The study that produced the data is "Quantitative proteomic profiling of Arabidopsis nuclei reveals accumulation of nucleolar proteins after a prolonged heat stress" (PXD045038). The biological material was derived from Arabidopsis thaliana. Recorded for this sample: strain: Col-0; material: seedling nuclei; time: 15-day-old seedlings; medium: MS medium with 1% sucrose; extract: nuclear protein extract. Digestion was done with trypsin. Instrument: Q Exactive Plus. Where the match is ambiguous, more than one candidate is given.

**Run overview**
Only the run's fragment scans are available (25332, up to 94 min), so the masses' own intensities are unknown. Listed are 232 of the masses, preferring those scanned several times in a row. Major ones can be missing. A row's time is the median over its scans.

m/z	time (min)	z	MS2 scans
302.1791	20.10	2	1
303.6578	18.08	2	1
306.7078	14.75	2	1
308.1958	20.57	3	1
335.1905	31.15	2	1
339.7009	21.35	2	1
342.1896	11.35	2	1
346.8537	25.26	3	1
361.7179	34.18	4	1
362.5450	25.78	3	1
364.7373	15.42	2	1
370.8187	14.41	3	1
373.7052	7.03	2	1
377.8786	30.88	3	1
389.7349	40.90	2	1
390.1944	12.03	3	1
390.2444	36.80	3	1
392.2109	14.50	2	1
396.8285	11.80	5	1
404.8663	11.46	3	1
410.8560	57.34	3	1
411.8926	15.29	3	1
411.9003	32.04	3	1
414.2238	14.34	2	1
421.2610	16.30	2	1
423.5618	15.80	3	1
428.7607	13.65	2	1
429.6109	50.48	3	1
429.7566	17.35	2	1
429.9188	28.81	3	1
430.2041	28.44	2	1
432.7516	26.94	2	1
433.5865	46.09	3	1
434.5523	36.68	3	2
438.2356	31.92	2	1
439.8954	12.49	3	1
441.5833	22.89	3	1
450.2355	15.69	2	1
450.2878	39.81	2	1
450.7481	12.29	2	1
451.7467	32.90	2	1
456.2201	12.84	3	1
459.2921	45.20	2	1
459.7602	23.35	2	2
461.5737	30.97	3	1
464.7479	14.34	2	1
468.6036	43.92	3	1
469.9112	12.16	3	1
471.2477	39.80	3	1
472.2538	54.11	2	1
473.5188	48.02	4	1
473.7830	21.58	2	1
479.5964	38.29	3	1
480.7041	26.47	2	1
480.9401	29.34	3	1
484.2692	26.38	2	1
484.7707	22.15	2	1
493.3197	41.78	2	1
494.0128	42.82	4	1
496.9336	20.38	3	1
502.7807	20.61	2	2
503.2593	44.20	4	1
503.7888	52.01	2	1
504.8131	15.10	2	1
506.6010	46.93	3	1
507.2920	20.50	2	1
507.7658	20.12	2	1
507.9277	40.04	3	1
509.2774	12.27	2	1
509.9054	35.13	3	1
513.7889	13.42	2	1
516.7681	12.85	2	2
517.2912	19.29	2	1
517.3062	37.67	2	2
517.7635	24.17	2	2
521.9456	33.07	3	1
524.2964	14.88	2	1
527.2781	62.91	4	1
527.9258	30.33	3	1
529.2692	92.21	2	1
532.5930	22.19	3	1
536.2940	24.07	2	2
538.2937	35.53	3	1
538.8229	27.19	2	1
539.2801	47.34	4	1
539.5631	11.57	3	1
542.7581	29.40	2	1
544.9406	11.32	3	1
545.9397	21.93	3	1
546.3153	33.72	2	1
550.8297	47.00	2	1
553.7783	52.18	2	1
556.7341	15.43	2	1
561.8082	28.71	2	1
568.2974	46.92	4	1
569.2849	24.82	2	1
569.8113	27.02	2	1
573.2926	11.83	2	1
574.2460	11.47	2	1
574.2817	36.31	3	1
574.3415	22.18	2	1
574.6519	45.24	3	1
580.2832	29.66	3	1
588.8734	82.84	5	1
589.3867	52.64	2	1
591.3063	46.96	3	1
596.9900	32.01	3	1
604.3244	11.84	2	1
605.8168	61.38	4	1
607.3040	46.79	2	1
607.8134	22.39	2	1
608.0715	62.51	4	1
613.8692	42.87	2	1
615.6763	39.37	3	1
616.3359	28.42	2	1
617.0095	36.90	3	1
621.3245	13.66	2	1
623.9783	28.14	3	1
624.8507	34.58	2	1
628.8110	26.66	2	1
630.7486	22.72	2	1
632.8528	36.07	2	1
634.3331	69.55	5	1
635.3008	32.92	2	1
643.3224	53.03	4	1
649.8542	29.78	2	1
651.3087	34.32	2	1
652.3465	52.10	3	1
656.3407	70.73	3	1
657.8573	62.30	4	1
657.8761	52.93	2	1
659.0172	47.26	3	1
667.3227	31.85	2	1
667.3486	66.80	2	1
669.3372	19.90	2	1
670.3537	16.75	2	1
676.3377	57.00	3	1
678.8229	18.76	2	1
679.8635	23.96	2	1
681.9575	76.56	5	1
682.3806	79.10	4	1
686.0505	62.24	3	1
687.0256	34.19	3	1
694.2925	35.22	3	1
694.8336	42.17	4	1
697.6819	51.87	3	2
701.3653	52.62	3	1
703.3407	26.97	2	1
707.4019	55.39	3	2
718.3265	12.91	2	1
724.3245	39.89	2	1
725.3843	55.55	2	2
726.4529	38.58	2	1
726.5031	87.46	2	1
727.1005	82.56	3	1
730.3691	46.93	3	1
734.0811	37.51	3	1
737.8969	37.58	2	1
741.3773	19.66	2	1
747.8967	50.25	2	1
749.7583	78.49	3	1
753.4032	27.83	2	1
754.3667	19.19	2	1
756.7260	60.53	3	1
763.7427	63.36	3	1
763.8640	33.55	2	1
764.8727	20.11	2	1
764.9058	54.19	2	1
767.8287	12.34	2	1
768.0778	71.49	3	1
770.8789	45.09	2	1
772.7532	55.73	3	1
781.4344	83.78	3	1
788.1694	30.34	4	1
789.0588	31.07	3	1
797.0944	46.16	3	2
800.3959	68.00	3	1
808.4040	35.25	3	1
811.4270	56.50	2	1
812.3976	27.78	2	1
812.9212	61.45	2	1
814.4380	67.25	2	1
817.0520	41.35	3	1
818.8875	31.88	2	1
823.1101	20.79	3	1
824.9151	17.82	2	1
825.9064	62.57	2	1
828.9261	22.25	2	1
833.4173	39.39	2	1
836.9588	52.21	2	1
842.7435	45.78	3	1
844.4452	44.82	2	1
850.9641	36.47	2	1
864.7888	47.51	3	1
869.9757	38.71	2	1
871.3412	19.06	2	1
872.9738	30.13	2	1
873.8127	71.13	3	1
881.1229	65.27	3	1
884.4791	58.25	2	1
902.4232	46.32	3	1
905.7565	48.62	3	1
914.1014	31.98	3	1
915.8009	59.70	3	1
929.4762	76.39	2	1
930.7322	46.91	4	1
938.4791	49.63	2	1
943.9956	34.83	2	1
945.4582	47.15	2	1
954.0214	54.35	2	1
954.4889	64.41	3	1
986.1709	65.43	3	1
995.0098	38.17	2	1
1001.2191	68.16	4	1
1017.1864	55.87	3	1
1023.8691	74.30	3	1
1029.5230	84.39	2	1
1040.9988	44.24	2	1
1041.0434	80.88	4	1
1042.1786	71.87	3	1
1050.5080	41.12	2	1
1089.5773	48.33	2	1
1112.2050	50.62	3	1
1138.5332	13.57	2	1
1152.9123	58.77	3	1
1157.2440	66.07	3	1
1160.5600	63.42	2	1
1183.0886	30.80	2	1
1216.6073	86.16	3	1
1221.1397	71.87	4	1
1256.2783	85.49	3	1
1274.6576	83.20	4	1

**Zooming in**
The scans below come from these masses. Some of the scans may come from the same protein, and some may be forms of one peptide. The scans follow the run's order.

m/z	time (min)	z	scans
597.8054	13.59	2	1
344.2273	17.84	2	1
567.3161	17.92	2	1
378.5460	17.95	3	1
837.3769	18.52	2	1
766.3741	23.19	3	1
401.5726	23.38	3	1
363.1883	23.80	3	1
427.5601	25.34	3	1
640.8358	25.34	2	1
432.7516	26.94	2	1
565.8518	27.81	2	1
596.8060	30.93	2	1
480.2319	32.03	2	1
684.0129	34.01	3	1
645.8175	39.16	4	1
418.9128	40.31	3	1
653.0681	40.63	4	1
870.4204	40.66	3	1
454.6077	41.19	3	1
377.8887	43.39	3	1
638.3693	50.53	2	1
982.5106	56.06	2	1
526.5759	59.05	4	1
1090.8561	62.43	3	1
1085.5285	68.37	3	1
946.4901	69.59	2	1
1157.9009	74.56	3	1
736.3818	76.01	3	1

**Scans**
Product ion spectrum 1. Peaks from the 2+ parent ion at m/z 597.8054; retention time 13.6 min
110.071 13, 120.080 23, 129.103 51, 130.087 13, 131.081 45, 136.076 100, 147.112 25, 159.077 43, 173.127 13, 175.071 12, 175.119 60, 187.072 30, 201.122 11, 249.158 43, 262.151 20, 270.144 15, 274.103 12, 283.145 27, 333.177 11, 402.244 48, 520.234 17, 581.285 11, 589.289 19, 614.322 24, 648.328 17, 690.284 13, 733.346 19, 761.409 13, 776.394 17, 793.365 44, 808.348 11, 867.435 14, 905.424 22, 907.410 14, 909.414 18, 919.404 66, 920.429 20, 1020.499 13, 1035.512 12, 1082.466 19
Call: YFNRPDVQR (90%)
Fragment matches:
ion	m/z
imm. F	120.080
imm. Y	136.076
y1	175.119
a2	283.145
y3	402.244
b4	581.285
precursor-NH3(2+)	589.289
y5	614.322
b6	793.365
y7-NH3	867.435
b8	1020.499

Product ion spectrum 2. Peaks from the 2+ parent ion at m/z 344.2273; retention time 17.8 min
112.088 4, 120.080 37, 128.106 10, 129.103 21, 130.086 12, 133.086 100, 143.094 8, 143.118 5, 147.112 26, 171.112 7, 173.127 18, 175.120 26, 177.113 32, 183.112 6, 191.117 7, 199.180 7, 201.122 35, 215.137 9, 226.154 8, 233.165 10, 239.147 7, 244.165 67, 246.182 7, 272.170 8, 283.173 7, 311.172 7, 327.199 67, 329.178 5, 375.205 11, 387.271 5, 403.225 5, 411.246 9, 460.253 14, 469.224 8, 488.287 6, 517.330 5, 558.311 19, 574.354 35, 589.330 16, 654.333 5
Call: LGGITVK (90%)
Fragment matches:
ion	m/z
y1-H2O	129.103
y1-NH3	130.086
a2	143.118
y1	147.112
b2	171.112
y2	246.182
y5	517.330
y6	574.354

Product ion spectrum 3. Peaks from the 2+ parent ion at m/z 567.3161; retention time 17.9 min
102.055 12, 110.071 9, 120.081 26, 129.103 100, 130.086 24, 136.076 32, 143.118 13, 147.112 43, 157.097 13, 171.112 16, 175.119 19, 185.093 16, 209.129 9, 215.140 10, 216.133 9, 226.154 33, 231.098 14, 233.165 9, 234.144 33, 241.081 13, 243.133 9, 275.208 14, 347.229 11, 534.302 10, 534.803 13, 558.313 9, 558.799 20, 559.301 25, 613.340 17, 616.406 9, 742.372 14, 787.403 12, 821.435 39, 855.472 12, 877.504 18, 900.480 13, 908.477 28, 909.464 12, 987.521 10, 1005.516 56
Call: KPSPTFELSK (99%)
Fragment matches:
ion	m/z
imm. E	102.055
imm. F	120.081
y1-H2O	129.103
y1-NH3	130.086
y1	147.112
internal PS-CO	157.097
internal PS	185.093
b2-NH3	209.129
internal EL-CO	215.140
y2-H2O	216.133
b2	226.154
y2	234.144
internal EL	243.133
y3	347.229
precursor-H2O(2+)	558.313
precursor-NH3(2+)	558.799
precursor-NH3(2+) isotope	559.301
b7	787.403
y7	821.435
b8	900.480
y8	908.477
b9	987.521
y9	1005.516

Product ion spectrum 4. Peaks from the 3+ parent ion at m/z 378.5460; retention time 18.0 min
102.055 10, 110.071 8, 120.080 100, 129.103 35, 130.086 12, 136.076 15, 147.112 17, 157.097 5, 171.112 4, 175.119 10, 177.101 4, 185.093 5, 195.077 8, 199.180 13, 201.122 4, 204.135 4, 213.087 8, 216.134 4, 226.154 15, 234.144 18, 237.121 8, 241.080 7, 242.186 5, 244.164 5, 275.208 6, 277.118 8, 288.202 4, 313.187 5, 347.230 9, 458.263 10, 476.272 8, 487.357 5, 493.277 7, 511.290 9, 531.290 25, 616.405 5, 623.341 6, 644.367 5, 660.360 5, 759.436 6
Same neutral mass as scan 3, at another charge and at about the same time. Recurring here: scan 3's b2, y1, y2 and y3.
Call: KPSPTFELSK (99%)
Fragment matches:
ion	m/z
imm. E	102.055
imm. F	120.080
y1-H2O	129.103
y1-NH3	130.086
y1	147.112
b3(2+)	157.097
internal PS	185.093
internal LS	201.122
y2-H2O	216.134
b2	226.154
y2	234.144
internal FE	277.118
b3	313.187
y3	347.230
y4-H2O	458.263
y4	476.272
b5-H2O	493.277
b5	511.290
y5	623.341

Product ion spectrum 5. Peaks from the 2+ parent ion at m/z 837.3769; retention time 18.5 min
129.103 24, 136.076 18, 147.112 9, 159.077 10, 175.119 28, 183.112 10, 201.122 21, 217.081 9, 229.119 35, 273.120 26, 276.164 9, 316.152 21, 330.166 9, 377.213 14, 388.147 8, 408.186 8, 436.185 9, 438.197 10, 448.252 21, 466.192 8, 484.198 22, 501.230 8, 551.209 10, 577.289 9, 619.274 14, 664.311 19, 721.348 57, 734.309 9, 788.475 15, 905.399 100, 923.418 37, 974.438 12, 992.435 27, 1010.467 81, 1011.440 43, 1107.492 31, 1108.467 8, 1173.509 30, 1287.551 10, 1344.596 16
Call: LDTGNYSW(ox)GSEATTR (90%)
Fragment matches:
ion	m/z
imm. Y	136.076
internal TG	159.077
y1	175.119
a2	201.122
internal DT	217.081
b2	229.119
internal TGN	273.120
y2	276.164
b3	330.166
y3	377.213
internal DTGN	388.147
internal TGNY	436.185
y4	448.252
b5-NH3	484.198
b5	501.230
y5	577.289
y7	721.348
b7-NH3	734.309
y8-H2O	905.399
y8	923.418
y9-H2O	992.435
y9	1010.467
y10	1173.509
y11	1287.551
y12	1344.596

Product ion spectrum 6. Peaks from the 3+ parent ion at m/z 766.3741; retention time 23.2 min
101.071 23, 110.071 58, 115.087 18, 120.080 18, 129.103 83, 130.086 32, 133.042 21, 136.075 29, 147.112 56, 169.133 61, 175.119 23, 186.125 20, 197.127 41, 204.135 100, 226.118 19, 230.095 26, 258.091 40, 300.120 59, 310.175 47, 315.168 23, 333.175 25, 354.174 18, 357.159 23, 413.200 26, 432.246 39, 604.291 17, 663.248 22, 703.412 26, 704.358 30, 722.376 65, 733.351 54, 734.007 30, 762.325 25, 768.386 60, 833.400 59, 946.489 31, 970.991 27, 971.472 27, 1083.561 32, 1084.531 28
Call: VPC(cam)GYNAPQQVHITQGDVEGK (99%)
Fragment matches:
ion	m/z
imm. Q	101.071
imm. H	110.071
y1-H2O	129.103
y1-NH3	130.086
imm. C(cam)	133.042
imm. Y	136.075
y1	147.112
a2	169.133
y2-H2O	186.125
b2	197.127
y2	204.135
internal PQ	226.118
internal PC(cam)-CO	230.095
internal PC(cam)	258.091
y3-H2O	315.168
y3	333.175
b3	357.159
y4	432.246
y6	604.291
y20(3+)	733.351
b7	762.325
y14(2+)	768.386
y8	833.400
y9	946.489
y18(2+)	970.991
y10	1083.561

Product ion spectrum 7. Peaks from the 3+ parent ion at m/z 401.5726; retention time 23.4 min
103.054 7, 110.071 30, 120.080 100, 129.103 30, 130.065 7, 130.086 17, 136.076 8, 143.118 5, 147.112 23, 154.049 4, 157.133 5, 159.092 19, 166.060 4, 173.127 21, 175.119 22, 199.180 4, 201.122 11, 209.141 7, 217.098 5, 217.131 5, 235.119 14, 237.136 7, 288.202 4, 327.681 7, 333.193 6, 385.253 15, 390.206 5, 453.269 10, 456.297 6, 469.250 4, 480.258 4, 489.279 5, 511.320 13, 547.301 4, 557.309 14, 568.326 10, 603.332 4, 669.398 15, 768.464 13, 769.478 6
Call: ISPHVNVAPLR (99%)
Fragment matches:
ion	m/z
imm. H	110.071
a2	173.127
y1	175.119
b2	201.122
y2	288.202
y3	385.253
y8(2+)	453.269
y4	456.297
y6	669.398
y7	768.464

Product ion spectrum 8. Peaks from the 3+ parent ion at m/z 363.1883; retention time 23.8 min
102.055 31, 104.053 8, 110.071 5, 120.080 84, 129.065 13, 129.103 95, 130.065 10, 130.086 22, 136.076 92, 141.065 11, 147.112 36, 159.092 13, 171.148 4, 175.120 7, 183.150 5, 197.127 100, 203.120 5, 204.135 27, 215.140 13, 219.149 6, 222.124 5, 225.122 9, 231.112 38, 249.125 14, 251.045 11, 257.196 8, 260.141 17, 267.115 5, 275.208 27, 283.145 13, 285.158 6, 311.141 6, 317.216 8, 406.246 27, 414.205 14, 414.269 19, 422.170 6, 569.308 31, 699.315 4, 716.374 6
Call: ELEFYMKK (99%)
Fragment matches:
ion	m/z
a1	102.055
imm. M	104.053
imm. F	120.080
y1-H2O	129.103
y1-NH3	130.086
imm. Y	136.076
y1	147.112
a2	215.140
b2-H2O	225.122
y2-H2O	257.196
internal MK	260.141
y2	275.208
y4(2+)	285.158
y3	406.246
y6-H2O(2+)	414.205
y4	569.308
y5	716.374

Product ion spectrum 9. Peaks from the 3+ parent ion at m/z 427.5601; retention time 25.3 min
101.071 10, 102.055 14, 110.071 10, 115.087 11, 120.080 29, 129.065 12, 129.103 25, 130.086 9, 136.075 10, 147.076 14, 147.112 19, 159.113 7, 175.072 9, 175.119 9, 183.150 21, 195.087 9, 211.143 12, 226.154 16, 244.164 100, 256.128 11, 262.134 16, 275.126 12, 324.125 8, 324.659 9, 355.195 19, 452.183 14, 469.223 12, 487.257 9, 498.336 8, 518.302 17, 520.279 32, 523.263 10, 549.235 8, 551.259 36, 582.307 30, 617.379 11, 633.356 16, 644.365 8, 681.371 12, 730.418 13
Call: GAGHEVPLFEPK (99%)
Fragment matches:
ion	m/z
a2	101.071
imm. E	102.055
imm. H	110.071
imm. F	120.080
b2	129.065
y1-H2O	129.103
y1-NH3	130.086
y1	147.112
internal PL-CO	183.150
internal GH	195.087
internal PL	211.143
y2-H2O	226.154
y2	244.164
b7(2+)	324.659
y3-H2O	355.195
b5	452.183
y4	520.279
a6	523.263
b6	551.259
y5	633.356
y6	730.418

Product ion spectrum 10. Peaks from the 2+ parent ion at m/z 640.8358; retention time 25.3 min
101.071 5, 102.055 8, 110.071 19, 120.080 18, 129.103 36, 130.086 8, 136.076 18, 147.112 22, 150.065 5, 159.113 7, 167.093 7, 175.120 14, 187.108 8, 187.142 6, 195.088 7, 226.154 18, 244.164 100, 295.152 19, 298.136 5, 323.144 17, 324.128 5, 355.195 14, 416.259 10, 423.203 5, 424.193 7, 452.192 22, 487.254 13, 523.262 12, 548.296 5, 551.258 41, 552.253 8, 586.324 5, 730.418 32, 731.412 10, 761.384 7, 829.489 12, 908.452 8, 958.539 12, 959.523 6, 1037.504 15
The same neutral mass as scan 9, in a different charge state and at about the same time. Recurring here: that scan's b5, b6, y1, y2 and y6.
Call: GAGHEVPLFEPK (99%)
Fragment matches:
ion	m/z
a2	101.071
imm. E	102.055
imm. H	110.071
imm. F	120.080
y1-H2O	129.103
y1-NH3	130.086
y1	147.112
internal GH-CO	167.093
internal GH	195.088
y2-H2O	226.154
y2	244.164
a4	295.152
b4	323.144
internal GHE	324.128
y3-H2O	355.195
a5	424.193
b5	452.192
internal PLFE	487.254
a6	523.262
y9(2+)	548.296
b6	551.258
y6	730.418
b8	761.384
y7	829.489
b9	908.452
y8	958.539
b10	1037.504

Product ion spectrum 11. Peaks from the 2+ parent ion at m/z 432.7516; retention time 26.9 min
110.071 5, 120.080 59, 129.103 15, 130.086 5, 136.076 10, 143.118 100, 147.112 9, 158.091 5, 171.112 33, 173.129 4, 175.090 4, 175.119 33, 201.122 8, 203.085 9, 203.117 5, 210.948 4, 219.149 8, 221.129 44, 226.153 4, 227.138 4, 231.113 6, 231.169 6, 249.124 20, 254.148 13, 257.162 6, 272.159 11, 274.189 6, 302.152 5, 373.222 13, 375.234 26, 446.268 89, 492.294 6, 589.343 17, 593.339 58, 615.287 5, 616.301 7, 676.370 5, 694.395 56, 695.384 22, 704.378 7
Call: GLTFATVR (99%)
Fragment matches:
ion	m/z
imm. F	120.080
a2	143.118
y1-NH3	158.091
b2	171.112
internal TV-CO	173.129
y1	175.119
internal TV	201.122
internal TF-CO	221.129
internal TF-H2O	231.113
internal TF	249.124
b3-H2O	254.148
y2-NH3	257.162
b3	272.159
y2	274.189
y3	375.234
y4	446.268
y5	593.339
y6-H2O	676.370
y6	694.395

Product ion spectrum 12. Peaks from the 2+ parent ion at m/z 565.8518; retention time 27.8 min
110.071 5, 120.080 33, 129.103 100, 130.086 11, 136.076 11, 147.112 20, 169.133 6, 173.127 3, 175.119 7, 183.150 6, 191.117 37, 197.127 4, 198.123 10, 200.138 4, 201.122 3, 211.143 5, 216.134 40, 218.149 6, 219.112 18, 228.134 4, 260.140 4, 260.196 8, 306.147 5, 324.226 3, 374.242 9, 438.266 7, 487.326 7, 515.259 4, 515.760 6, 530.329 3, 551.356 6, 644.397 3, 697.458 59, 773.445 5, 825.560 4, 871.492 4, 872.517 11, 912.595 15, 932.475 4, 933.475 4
Call: AFSKPIINLK (99%)
Fragment matches:
ion	m/z
imm. F	120.080
y1-H2O	129.103
y1-NH3	130.086
y1	147.112
internal PI-CO	183.150
a2	191.117
internal SK-H2O	198.123
internal IN-CO	200.138
internal PI	211.143
internal SK	216.134
b2	219.112
internal IN	228.134
y2	260.196
b3	306.147
internal PII	324.226
y3	374.242
y4	487.326
y9(2+)	530.329
internal PIINL	551.356
y6	697.458
y7	825.560
b8	871.492
y8	912.595

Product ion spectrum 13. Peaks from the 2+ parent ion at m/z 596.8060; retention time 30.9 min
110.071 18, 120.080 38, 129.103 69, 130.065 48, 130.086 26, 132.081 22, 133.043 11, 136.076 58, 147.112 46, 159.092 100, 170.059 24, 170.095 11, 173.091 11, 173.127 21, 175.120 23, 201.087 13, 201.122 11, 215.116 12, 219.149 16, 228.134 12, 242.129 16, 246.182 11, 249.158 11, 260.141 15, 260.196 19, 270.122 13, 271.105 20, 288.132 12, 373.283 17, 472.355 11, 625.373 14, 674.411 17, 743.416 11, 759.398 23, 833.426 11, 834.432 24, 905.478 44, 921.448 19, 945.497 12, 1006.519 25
Call: WTAC(cam)SDVLIK (99%)
Fragment matches:
ion	m/z
y1-H2O	129.103
y1-NH3	130.086
imm. C(cam)	133.043
y1	147.112
imm. W	159.092
a2	260.141
y2	260.196
b2-H2O	270.122
b2	288.132
y3	373.283
y4	472.355
y6	674.411
y7	834.432
y8	905.478
y9	1006.519

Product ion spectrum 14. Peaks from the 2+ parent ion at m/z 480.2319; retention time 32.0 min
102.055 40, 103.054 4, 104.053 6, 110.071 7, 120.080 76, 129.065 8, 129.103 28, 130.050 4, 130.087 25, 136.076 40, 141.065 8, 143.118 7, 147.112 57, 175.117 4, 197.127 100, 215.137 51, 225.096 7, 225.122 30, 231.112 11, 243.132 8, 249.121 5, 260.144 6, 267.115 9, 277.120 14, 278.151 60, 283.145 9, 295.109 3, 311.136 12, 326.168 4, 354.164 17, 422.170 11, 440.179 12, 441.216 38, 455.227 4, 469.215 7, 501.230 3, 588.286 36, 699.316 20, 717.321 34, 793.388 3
Against scan 8, the neutral mass is about 128.09 Da lighter. The peaks in common include scan 8's y1. Shifted by that mass: scan 8's y3 to 278.151 (y2 here), y4 to 441.216 (y3 here), y5 to 588.286 (y4 here).
Call: ELEFYMK (99%)
Fragment matches:
ion	m/z
a1	102.055
imm. M	104.053
imm. F	120.080
y1-H2O	129.103
y1-NH3	130.087
imm. Y	136.076
y1	147.112
a2	215.137
b2-H2O	225.122
b2	243.132
internal YM-CO	267.115
y2	278.151
internal FY-CO	283.145
internal YM	295.109
internal FY	311.136
b3-H2O	354.164
internal EFY-H2O	422.170
internal EFY	440.179
y3	441.216
b4-H2O	501.230
y4	588.286
y5-H2O	699.316
y5	717.321

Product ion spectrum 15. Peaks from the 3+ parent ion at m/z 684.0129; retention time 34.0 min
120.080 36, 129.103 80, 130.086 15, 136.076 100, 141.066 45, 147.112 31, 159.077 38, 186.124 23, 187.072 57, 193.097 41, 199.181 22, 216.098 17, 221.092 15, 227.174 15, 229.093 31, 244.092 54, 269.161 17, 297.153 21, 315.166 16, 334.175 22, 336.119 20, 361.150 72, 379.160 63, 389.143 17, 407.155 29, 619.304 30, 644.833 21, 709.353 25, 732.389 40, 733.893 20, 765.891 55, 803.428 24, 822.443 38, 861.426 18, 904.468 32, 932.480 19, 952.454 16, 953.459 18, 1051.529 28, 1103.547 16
Call: ADGYILEGKELEFYM(ox)KK (99%)
Fragment matches:
ion	m/z
imm. F	120.080
y1-H2O	129.103
y1-NH3	130.086
imm. Y	136.076
y1	147.112
a2	159.077
internal GK	186.124
b2	187.072
internal GY-CO	193.097
internal IL-CO	199.181
a3	216.098
internal GY	221.092
internal IL	227.174
b3	244.092
internal EGK-H2O	297.153
internal EGK	315.166
internal GYI	334.175
internal DGY	336.119
a4	379.160
b4-H2O	389.143
b4	407.155
y10(2+)	644.833
y11(2+)	709.353
y5	732.389
y12-CH4SO(2+)	733.893
y12(2+)	765.891
y13(2+)	822.443
y6	861.426
y15(2+)	932.480
b16(2+)	952.454
y8	1103.547

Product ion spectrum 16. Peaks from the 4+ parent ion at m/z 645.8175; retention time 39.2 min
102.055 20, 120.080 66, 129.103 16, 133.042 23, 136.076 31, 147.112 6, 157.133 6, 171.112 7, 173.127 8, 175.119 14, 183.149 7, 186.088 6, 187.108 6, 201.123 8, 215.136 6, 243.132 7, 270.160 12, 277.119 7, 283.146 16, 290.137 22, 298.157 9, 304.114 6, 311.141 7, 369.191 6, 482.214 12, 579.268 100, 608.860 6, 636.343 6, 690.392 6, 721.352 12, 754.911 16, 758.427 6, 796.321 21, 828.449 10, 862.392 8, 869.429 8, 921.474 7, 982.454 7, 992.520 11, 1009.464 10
Call: VGPRPEKPIEIYEFEGC(cam)PFC(cam)R (99%)
Fragment matches:
ion	m/z
imm. E	102.055
imm. F	120.080
a2	129.103
imm. C(cam)	133.042
imm. Y	136.076
y1	175.119
internal IE	243.132
internal EF	277.119
y4(2+)	290.137
y3	482.214
y4	579.268
b11(2+)	608.860
b6	636.343
b12(2+)	690.392
b13(2+)	754.911
y6	796.321
b14(2+)	828.449
b16(2+)	921.474

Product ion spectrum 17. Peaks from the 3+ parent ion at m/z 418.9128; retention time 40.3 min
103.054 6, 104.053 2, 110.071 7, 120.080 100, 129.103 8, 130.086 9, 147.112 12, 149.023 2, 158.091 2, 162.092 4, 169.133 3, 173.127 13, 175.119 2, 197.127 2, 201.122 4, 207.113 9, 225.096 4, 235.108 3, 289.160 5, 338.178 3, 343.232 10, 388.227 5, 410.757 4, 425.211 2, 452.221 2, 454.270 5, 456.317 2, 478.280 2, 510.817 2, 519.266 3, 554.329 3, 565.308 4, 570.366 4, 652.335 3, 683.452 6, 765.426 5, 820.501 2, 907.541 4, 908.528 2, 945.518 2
Call: FSLSHLNLPVK (99%)
Fragment matches:
ion	m/z
imm. H	110.071
imm. F	120.080
y1-H2O	129.103
y1-NH3	130.086
y1	147.112
internal PV-CO	169.133
internal SL-CO	173.127
internal PV	197.127
internal SL	201.122
a2	207.113
b2	235.108
y3	343.232
y7(2+)	410.757
internal SLSH	425.211
y8(2+)	454.270
y4	456.317
internal HLNL	478.280
y9(2+)	510.817
y10(2+)	554.329
y5	570.366
y6	683.452
y7	820.501
y8	907.541

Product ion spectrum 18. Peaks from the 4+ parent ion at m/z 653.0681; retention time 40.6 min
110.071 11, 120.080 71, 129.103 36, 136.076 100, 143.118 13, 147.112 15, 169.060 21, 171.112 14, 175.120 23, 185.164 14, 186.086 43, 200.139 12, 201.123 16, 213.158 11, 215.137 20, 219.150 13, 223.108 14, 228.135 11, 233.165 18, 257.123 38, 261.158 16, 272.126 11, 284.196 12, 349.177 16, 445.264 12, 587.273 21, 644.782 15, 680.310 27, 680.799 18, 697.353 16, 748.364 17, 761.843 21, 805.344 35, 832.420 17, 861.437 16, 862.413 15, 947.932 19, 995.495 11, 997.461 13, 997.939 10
Call: GQAVLFVGDISYADTYPDHDNRR (99%)
Fragment matches:
ion	m/z
imm. H	110.071
imm. F	120.080
imm. Y	136.076
internal AV-CO	143.118
b2-NH3	169.060
internal AV	171.112
y1	175.120
internal VL-CO	185.164
b2	186.086
internal IS	201.123
internal VL	213.158
internal LF-CO	233.165
b3	257.123
internal LF	261.158
internal VGD	272.126
internal AVL	284.196
y5(2+)	349.177
y3	445.264
y9(2+)	587.273
y10(2+)	644.782
y11(2+)	680.310
y5	697.353
y12(2+)	761.843
y13(2+)	805.344
y16(2+)	947.932
y17(2+)	997.461

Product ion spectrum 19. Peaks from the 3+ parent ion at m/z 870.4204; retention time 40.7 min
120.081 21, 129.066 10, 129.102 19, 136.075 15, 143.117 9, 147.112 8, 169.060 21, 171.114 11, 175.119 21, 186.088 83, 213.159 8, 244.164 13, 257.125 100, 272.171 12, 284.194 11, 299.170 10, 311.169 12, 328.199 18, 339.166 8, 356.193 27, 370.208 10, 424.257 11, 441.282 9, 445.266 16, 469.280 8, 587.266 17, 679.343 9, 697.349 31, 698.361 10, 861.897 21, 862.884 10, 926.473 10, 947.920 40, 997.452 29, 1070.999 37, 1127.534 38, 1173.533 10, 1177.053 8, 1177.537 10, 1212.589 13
The same neutral mass as scan 18, in a different charge state and at about the same time. Shared peaks include scan 18's b2, b3, y1, y3, y5, y9(2+), y16(2+) and y17(2+).
Call: GQAVLFVGDISYADTYPDHDNRR (99%)
Fragment matches:
ion	m/z
imm. F	120.081
imm. Y	136.075
internal AV-CO	143.117
b2-NH3	169.060
internal AV	171.114
y1	175.119
b2	186.088
internal VL	213.159
b3	257.125
internal QAV	299.170
a4	328.199
b4-NH3	339.166
b4	356.193
a5	441.282
y3	445.266
b5	469.280
y9(2+)	587.266
y5-H2O	679.343
y5	697.349
y14(2+)	861.897
y16(2+)	947.920
y17(2+)	997.452
y18(2+)	1070.999
y19(2+)	1127.534
y9	1173.533
y20(2+)	1177.053
y21(2+)	1212.589

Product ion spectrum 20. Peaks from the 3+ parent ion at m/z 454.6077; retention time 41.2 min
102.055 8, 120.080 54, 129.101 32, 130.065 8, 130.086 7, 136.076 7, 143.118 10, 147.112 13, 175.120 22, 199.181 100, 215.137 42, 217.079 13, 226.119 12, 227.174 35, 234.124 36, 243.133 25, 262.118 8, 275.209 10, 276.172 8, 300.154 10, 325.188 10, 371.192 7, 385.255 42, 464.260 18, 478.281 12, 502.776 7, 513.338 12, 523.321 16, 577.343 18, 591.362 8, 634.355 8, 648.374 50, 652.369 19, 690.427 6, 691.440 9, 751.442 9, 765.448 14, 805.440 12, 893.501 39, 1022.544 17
Call: LLLEGAIETFKK (99%)
Fragment matches:
ion	m/z
imm. E	102.055
imm. F	120.080
y1-H2O	129.101
y1-NH3	130.086
y1	147.112
a2	199.181
internal LE-CO	215.137
b2	227.174
internal LE	243.133
y2	275.209
internal LEG	300.154
internal LEGA	371.192
y9-H2O(2+)	502.776
y4	523.321
y5-H2O	634.355
y5	652.369
y6	765.448
y8	893.501
y9	1022.544

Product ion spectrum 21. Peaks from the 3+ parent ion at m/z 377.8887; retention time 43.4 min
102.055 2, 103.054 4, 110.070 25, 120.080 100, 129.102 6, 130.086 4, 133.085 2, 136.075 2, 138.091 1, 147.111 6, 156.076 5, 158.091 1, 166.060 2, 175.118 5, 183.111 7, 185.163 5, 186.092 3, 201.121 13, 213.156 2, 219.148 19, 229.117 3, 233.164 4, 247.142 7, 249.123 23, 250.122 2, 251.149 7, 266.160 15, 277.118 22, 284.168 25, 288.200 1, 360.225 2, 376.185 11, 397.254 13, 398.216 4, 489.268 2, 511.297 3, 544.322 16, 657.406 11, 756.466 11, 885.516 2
Call: VFEVLFIHK (99%)
Fragment matches:
ion	m/z
imm. E	102.055
imm. H	110.070
imm. F	120.080
y1-H2O	129.102
y1-NH3	130.086
y1	147.111
internal EV-CO	201.121
a2	219.148
internal EV	229.117
b2	247.142
internal FE-CO	249.123
internal IH	251.149
y2-H2O	266.160
internal FE	277.118
y2	284.168
internal VLF	360.225
b3	376.185
y3	397.254
internal FIH	398.216
internal FEVL	489.268
internal LFIH	511.297
y4	544.322
y5	657.406
y6	756.466
y7	885.516

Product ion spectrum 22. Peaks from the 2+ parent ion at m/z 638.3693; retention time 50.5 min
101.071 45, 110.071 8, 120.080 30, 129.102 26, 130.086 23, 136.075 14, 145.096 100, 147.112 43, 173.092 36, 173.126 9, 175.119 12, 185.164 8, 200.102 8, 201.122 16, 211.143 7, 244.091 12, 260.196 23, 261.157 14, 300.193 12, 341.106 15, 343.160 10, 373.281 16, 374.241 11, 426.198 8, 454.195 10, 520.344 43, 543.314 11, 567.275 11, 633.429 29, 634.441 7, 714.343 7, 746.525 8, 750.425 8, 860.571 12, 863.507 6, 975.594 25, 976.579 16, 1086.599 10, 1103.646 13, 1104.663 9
Call: TAQDNLIFLIK (99%)
Fragment matches:
ion	m/z
imm. Q	101.071
imm. F	120.080
y1-H2O	129.102
y1-NH3	130.086
a2	145.096
y1	147.112
b2	173.092
internal AQ	200.102
internal QD	244.091
y2	260.196
internal DNL	343.160
y3	373.281
internal LIF	374.241
y4	520.344
y9-H2O(2+)	543.314
y5	633.429
y6	746.525
y7	860.571
y8	975.594
y9-NH3	1086.599
y9	1103.646

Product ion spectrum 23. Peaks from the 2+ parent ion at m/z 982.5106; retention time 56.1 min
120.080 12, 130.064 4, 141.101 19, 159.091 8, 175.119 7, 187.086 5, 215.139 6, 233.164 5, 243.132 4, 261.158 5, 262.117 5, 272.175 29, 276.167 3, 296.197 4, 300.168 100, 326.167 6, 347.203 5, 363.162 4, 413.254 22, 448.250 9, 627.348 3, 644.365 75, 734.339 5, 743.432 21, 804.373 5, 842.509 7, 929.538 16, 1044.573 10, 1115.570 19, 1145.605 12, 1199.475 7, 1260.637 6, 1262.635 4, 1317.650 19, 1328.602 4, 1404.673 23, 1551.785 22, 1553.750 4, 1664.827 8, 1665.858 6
Call: IWIFSGDTDSVVPVTATR (99%)
Fragment matches:
ion	m/z
imm. F	120.080
imm. W	159.091
y1	175.119
internal IF-CO	233.164
internal IF	261.158
a2	272.175
y2	276.167
internal VVP	296.197
b2	300.168
y3	347.203
b3	413.254
y4	448.250
y6-NH3	627.348
y6	644.365
y7	743.432
y8	842.509
y9	929.538
y10	1044.573
y11	1145.605
y12	1260.637
y13	1317.650
y14	1404.673
y15	1551.785
y16	1664.827

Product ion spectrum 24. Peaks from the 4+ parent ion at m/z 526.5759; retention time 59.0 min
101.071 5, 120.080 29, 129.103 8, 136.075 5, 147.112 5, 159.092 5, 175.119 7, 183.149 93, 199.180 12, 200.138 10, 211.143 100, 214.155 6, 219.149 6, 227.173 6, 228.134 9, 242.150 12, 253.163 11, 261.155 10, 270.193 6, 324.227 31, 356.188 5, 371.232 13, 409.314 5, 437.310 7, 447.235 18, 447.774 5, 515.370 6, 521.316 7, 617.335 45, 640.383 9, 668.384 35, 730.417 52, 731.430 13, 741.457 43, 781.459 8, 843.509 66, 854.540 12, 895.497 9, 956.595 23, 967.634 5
Call: IRPPGFINLQILPELVKR (99%)
Fragment matches:
ion	m/z
imm. Q	101.071
imm. F	120.080
y1	175.119
b2-NH3	253.163
b2	270.193
internal ILP	324.227
internal NLQ	356.188
y6(2+)	371.232
y4	515.370
b5	521.316
b6	668.384
y6	741.457
b7	781.459
y7	854.540
b8	895.497
y8	967.634

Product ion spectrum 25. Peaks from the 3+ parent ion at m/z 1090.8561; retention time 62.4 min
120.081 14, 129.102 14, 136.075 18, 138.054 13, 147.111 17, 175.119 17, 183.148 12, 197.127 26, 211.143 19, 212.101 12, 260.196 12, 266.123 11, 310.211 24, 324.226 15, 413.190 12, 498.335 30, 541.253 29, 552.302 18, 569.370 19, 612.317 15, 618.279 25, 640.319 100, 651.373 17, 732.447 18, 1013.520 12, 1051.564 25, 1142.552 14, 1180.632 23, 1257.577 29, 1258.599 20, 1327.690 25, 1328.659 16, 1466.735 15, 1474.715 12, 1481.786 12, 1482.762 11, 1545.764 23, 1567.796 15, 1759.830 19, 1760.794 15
Call: AGHFQVPYLEDPNTGVAM(ox)FESAEIVEYLK (99%)
Fragment matches:
ion	m/z
imm. F	120.081
y1-H2O	129.102
imm. Y	136.075
y1	147.111
internal VP	197.127
internal PN	212.101
y2	260.196
b3	266.123
b4	413.190
b5	541.253
y4	552.302
internal PYLED	618.279
b6	640.319
y5	651.373
b9	1013.520
y9	1051.564
b10	1142.552
y10	1180.632
b11	1257.577
y22-H2O(2+)	1258.599
y11	1327.690
y12	1474.715
y13	1545.764

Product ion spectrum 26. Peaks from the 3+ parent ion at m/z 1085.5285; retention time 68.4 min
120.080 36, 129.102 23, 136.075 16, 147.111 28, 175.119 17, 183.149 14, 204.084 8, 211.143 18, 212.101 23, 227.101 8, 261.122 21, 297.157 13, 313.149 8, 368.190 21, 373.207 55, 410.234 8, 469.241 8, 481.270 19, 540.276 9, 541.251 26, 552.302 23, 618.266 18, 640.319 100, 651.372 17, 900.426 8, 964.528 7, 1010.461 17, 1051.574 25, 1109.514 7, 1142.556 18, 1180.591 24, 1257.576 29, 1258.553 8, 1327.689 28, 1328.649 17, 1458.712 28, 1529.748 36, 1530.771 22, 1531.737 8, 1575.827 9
Against scan 25, the neutral mass is about 15.98 Da lighter. The peaks in common include scan 25's b6, b10, b11, y1, y4, y5, y9 and y11. Shifted by that mass: that scan's y12 to 1458.712, y13 to 1529.748.
Call: AGHFQVPYLEDPNTGVAMFESAEIVEYLK (99%)
Fragment matches:
ion	m/z
imm. F	120.080
y1-H2O	129.102
imm. Y	136.075
y1	147.111
internal PN	212.101
internal PY	261.122
internal PNT	313.149
internal PNTGV	469.241
internal PNTGVA	540.276
b5	541.251
y4	552.302
b6	640.319
y5	651.372
b8	900.426
y8	964.528
y9	1051.574
b10	1142.556
y10	1180.591
b11	1257.576
y11	1327.689
y12	1458.712
y13	1529.748

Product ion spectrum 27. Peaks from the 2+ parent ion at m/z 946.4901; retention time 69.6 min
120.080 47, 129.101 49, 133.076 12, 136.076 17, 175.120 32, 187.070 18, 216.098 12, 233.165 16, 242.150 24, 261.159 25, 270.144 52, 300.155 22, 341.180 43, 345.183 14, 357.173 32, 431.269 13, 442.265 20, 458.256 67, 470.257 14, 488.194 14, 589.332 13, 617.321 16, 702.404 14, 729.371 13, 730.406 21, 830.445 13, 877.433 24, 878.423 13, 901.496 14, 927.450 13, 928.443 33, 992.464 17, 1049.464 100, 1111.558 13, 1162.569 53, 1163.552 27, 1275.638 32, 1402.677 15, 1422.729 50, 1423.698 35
Call: GELGIFLIGDQSGFPWR (99%)
Fragment matches:
ion	m/z
imm. F	120.080
y1	175.120
b2	187.070
internal QS	216.098
internal IF-CO	233.165
internal IF	261.159
b3	300.155
b4	357.173
a5	442.265
y3	458.256
b5	470.257
a6	589.332
b6	617.321
b7	730.406
y7	877.433
y8	992.464
y9	1049.464
y10	1162.569
y11	1275.638
y12	1422.729

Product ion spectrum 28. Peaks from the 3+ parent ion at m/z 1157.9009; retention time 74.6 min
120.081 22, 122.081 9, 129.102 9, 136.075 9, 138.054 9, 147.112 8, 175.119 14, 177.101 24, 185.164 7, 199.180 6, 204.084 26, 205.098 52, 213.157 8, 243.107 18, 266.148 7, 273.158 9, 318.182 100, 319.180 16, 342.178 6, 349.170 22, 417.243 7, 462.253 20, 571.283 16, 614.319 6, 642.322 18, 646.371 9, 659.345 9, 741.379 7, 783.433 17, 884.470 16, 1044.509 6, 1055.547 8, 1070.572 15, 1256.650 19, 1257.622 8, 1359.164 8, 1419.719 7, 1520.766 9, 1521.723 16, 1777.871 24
Call: GFLVGNAVTDNQYDSIGTVTYWWTHAIISDK (99%)
Fragment matches:
ion	m/z
imm. F	120.081
y1-H2O	129.102
imm. Y	136.075
y1	147.112
a2	177.101
internal LV-CO	185.164
b2	205.098
internal LV	213.157
internal NQ	243.107
b3	318.182
internal VGNA	342.178
y3	349.170
b4	417.243
y4	462.253
b6-NH3	571.283
b7-NH3	642.322
y6	646.371
b7	659.345
b8-NH3	741.379
y7	783.433
y8	884.470
y9	1070.572
y10	1256.650
y11	1419.719
y12	1520.766
y15	1777.871

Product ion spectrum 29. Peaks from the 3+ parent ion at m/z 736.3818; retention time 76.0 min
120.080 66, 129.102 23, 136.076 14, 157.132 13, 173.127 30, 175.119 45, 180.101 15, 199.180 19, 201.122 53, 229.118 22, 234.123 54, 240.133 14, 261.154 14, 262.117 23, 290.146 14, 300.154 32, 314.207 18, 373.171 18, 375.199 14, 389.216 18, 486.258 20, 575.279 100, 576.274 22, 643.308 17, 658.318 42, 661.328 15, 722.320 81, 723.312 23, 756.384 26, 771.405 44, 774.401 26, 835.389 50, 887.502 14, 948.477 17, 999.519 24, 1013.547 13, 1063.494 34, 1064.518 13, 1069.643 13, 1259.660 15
Call: LADIM(ox)TILGSIDIIM(ox)GEVDR (99%)
Fragment matches:
ion	m/z
a2	157.132
internal SI-CO	173.127
y1	175.119
internal SI	201.122
internal DI	229.118
y2	290.146
b3	300.154
internal GSID	373.171
y3	389.216
y5	575.279
b6-H2O	643.308
y6-CH4SO	658.318
b6	661.328
y6	722.320
b7-H2O	756.384
y7-CH4SO	771.405
b7	774.401
y7	835.389
b8	887.502
y8	948.477
b10-H2O	1013.547
y9	1063.494
b12	1259.660

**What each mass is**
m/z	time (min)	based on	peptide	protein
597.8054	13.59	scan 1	YFNRPDVQR	SCPL24
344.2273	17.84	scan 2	LGGITVK	GST N-terminal domain-containing protein (Q8LAP7)
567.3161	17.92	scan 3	KPSPTFELSK	ndhH
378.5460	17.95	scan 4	KPSPTFELSK	ndhH
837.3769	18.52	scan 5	LDTGNYSW(ox)GSEATTR	RPS8A
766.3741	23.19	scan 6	VPC(cam)GYNAPQQVHITQGDVEGK	PAP10
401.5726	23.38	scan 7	ISPHVNVAPLR	At3g08680
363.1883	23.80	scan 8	ELEFYMKK	RPS8A (or a close relative)
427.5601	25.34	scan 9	GAGHEVPLFEPK	SCPL24
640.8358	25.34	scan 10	GAGHEVPLFEPK	SCPL24
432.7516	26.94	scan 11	GLTFATVR	SCPL24
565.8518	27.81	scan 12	AFSKPIINLK	SCPL24
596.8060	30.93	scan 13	WTAC(cam)SDVLIK	SCPL24
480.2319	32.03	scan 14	ELEFYMK	RPS8A (or a close relative)
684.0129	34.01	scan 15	ADGYILEGKELEFYM(ox)KK	RPS8A (or a close relative)
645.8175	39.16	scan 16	VGPRPEKPIEIYEFEGC(cam)PFC(cam)R	GST N-terminal domain-containing protein (Q8LAP7)
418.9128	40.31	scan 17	FSLSHLNLPVK	SCPL24
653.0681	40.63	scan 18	GQAVLFVGDISYADTYPDHDNRR	PAP10
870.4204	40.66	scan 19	GQAVLFVGDISYADTYPDHDNRR	PAP10
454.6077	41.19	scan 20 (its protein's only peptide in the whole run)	LLLEGAIETFKK	At2g44050 (rests on one peptide)
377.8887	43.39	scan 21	VFEVLFIHK	hypothetical protein (A0A7G2FEX7)
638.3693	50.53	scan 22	TAQDNLIFLIK	SCPL24
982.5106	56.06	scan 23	IWIFSGDTDSVVPVTATR	SCPL24
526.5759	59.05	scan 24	IRPPGFINLQILPELVKR	ndhH
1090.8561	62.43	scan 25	AGHFQVPYLEDPNTGVAM(ox)FESAEIVEYLK	GST N-terminal domain-containing protein (Q8LAP7)
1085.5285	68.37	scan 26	AGHFQVPYLEDPNTGVAMFESAEIVEYLK	GST N-terminal domain-containing protein (Q8LAP7)
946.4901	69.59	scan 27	GELGIFLIGDQSGFPWR	ndhH
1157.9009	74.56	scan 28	GFLVGNAVTDNQYDSIGTVTYWWTHAIISDK	SCPL24
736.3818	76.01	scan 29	LADIM(ox)TILGSIDIIM(ox)GEVDR	ndhH

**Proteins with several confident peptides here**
- Scans 1, 9, 10, 11, 12, 13, 17, 22, 23 and 28: 9 peptides of Serine carboxypeptidase 24 (SCPL24, Q9M099). These scans cover residues 152-162, 200-240, 325-333, 346-355, 378-406 and 427-446 of its 465 residues.
- Scans 2, 16, 25 and 26: 3 peptides of GST N-terminal domain-containing protein (Q8LAP7). These scans cover residues 124-130, 135-155 and 306-334 of its 339 residues.
- Scans 3, 4, 24, 27 and 29: 4 peptides of NAD(P)H-quinone oxidoreductase subunit H, chloroplastic (ndhH, P56753). These scans cover residues 314-323, 335-351, 354-371 and 374-393 of its 393 residues.
- Scans 5, 8, 14 and 15: 4 peptides of Small ribosomal subunit protein eS8z (RPS8A, Q93VG5). These scans cover residues 61-75 and 196-212 of its 222 residues. 3 of the peptides could also come from a close relative.
- Scans 6, 18 and 19: 2 peptides of Purple acid phosphatase 10 (PAP10, Q9SIV9). These scans cover residues 52-72 and 188-210 of its 468 residues.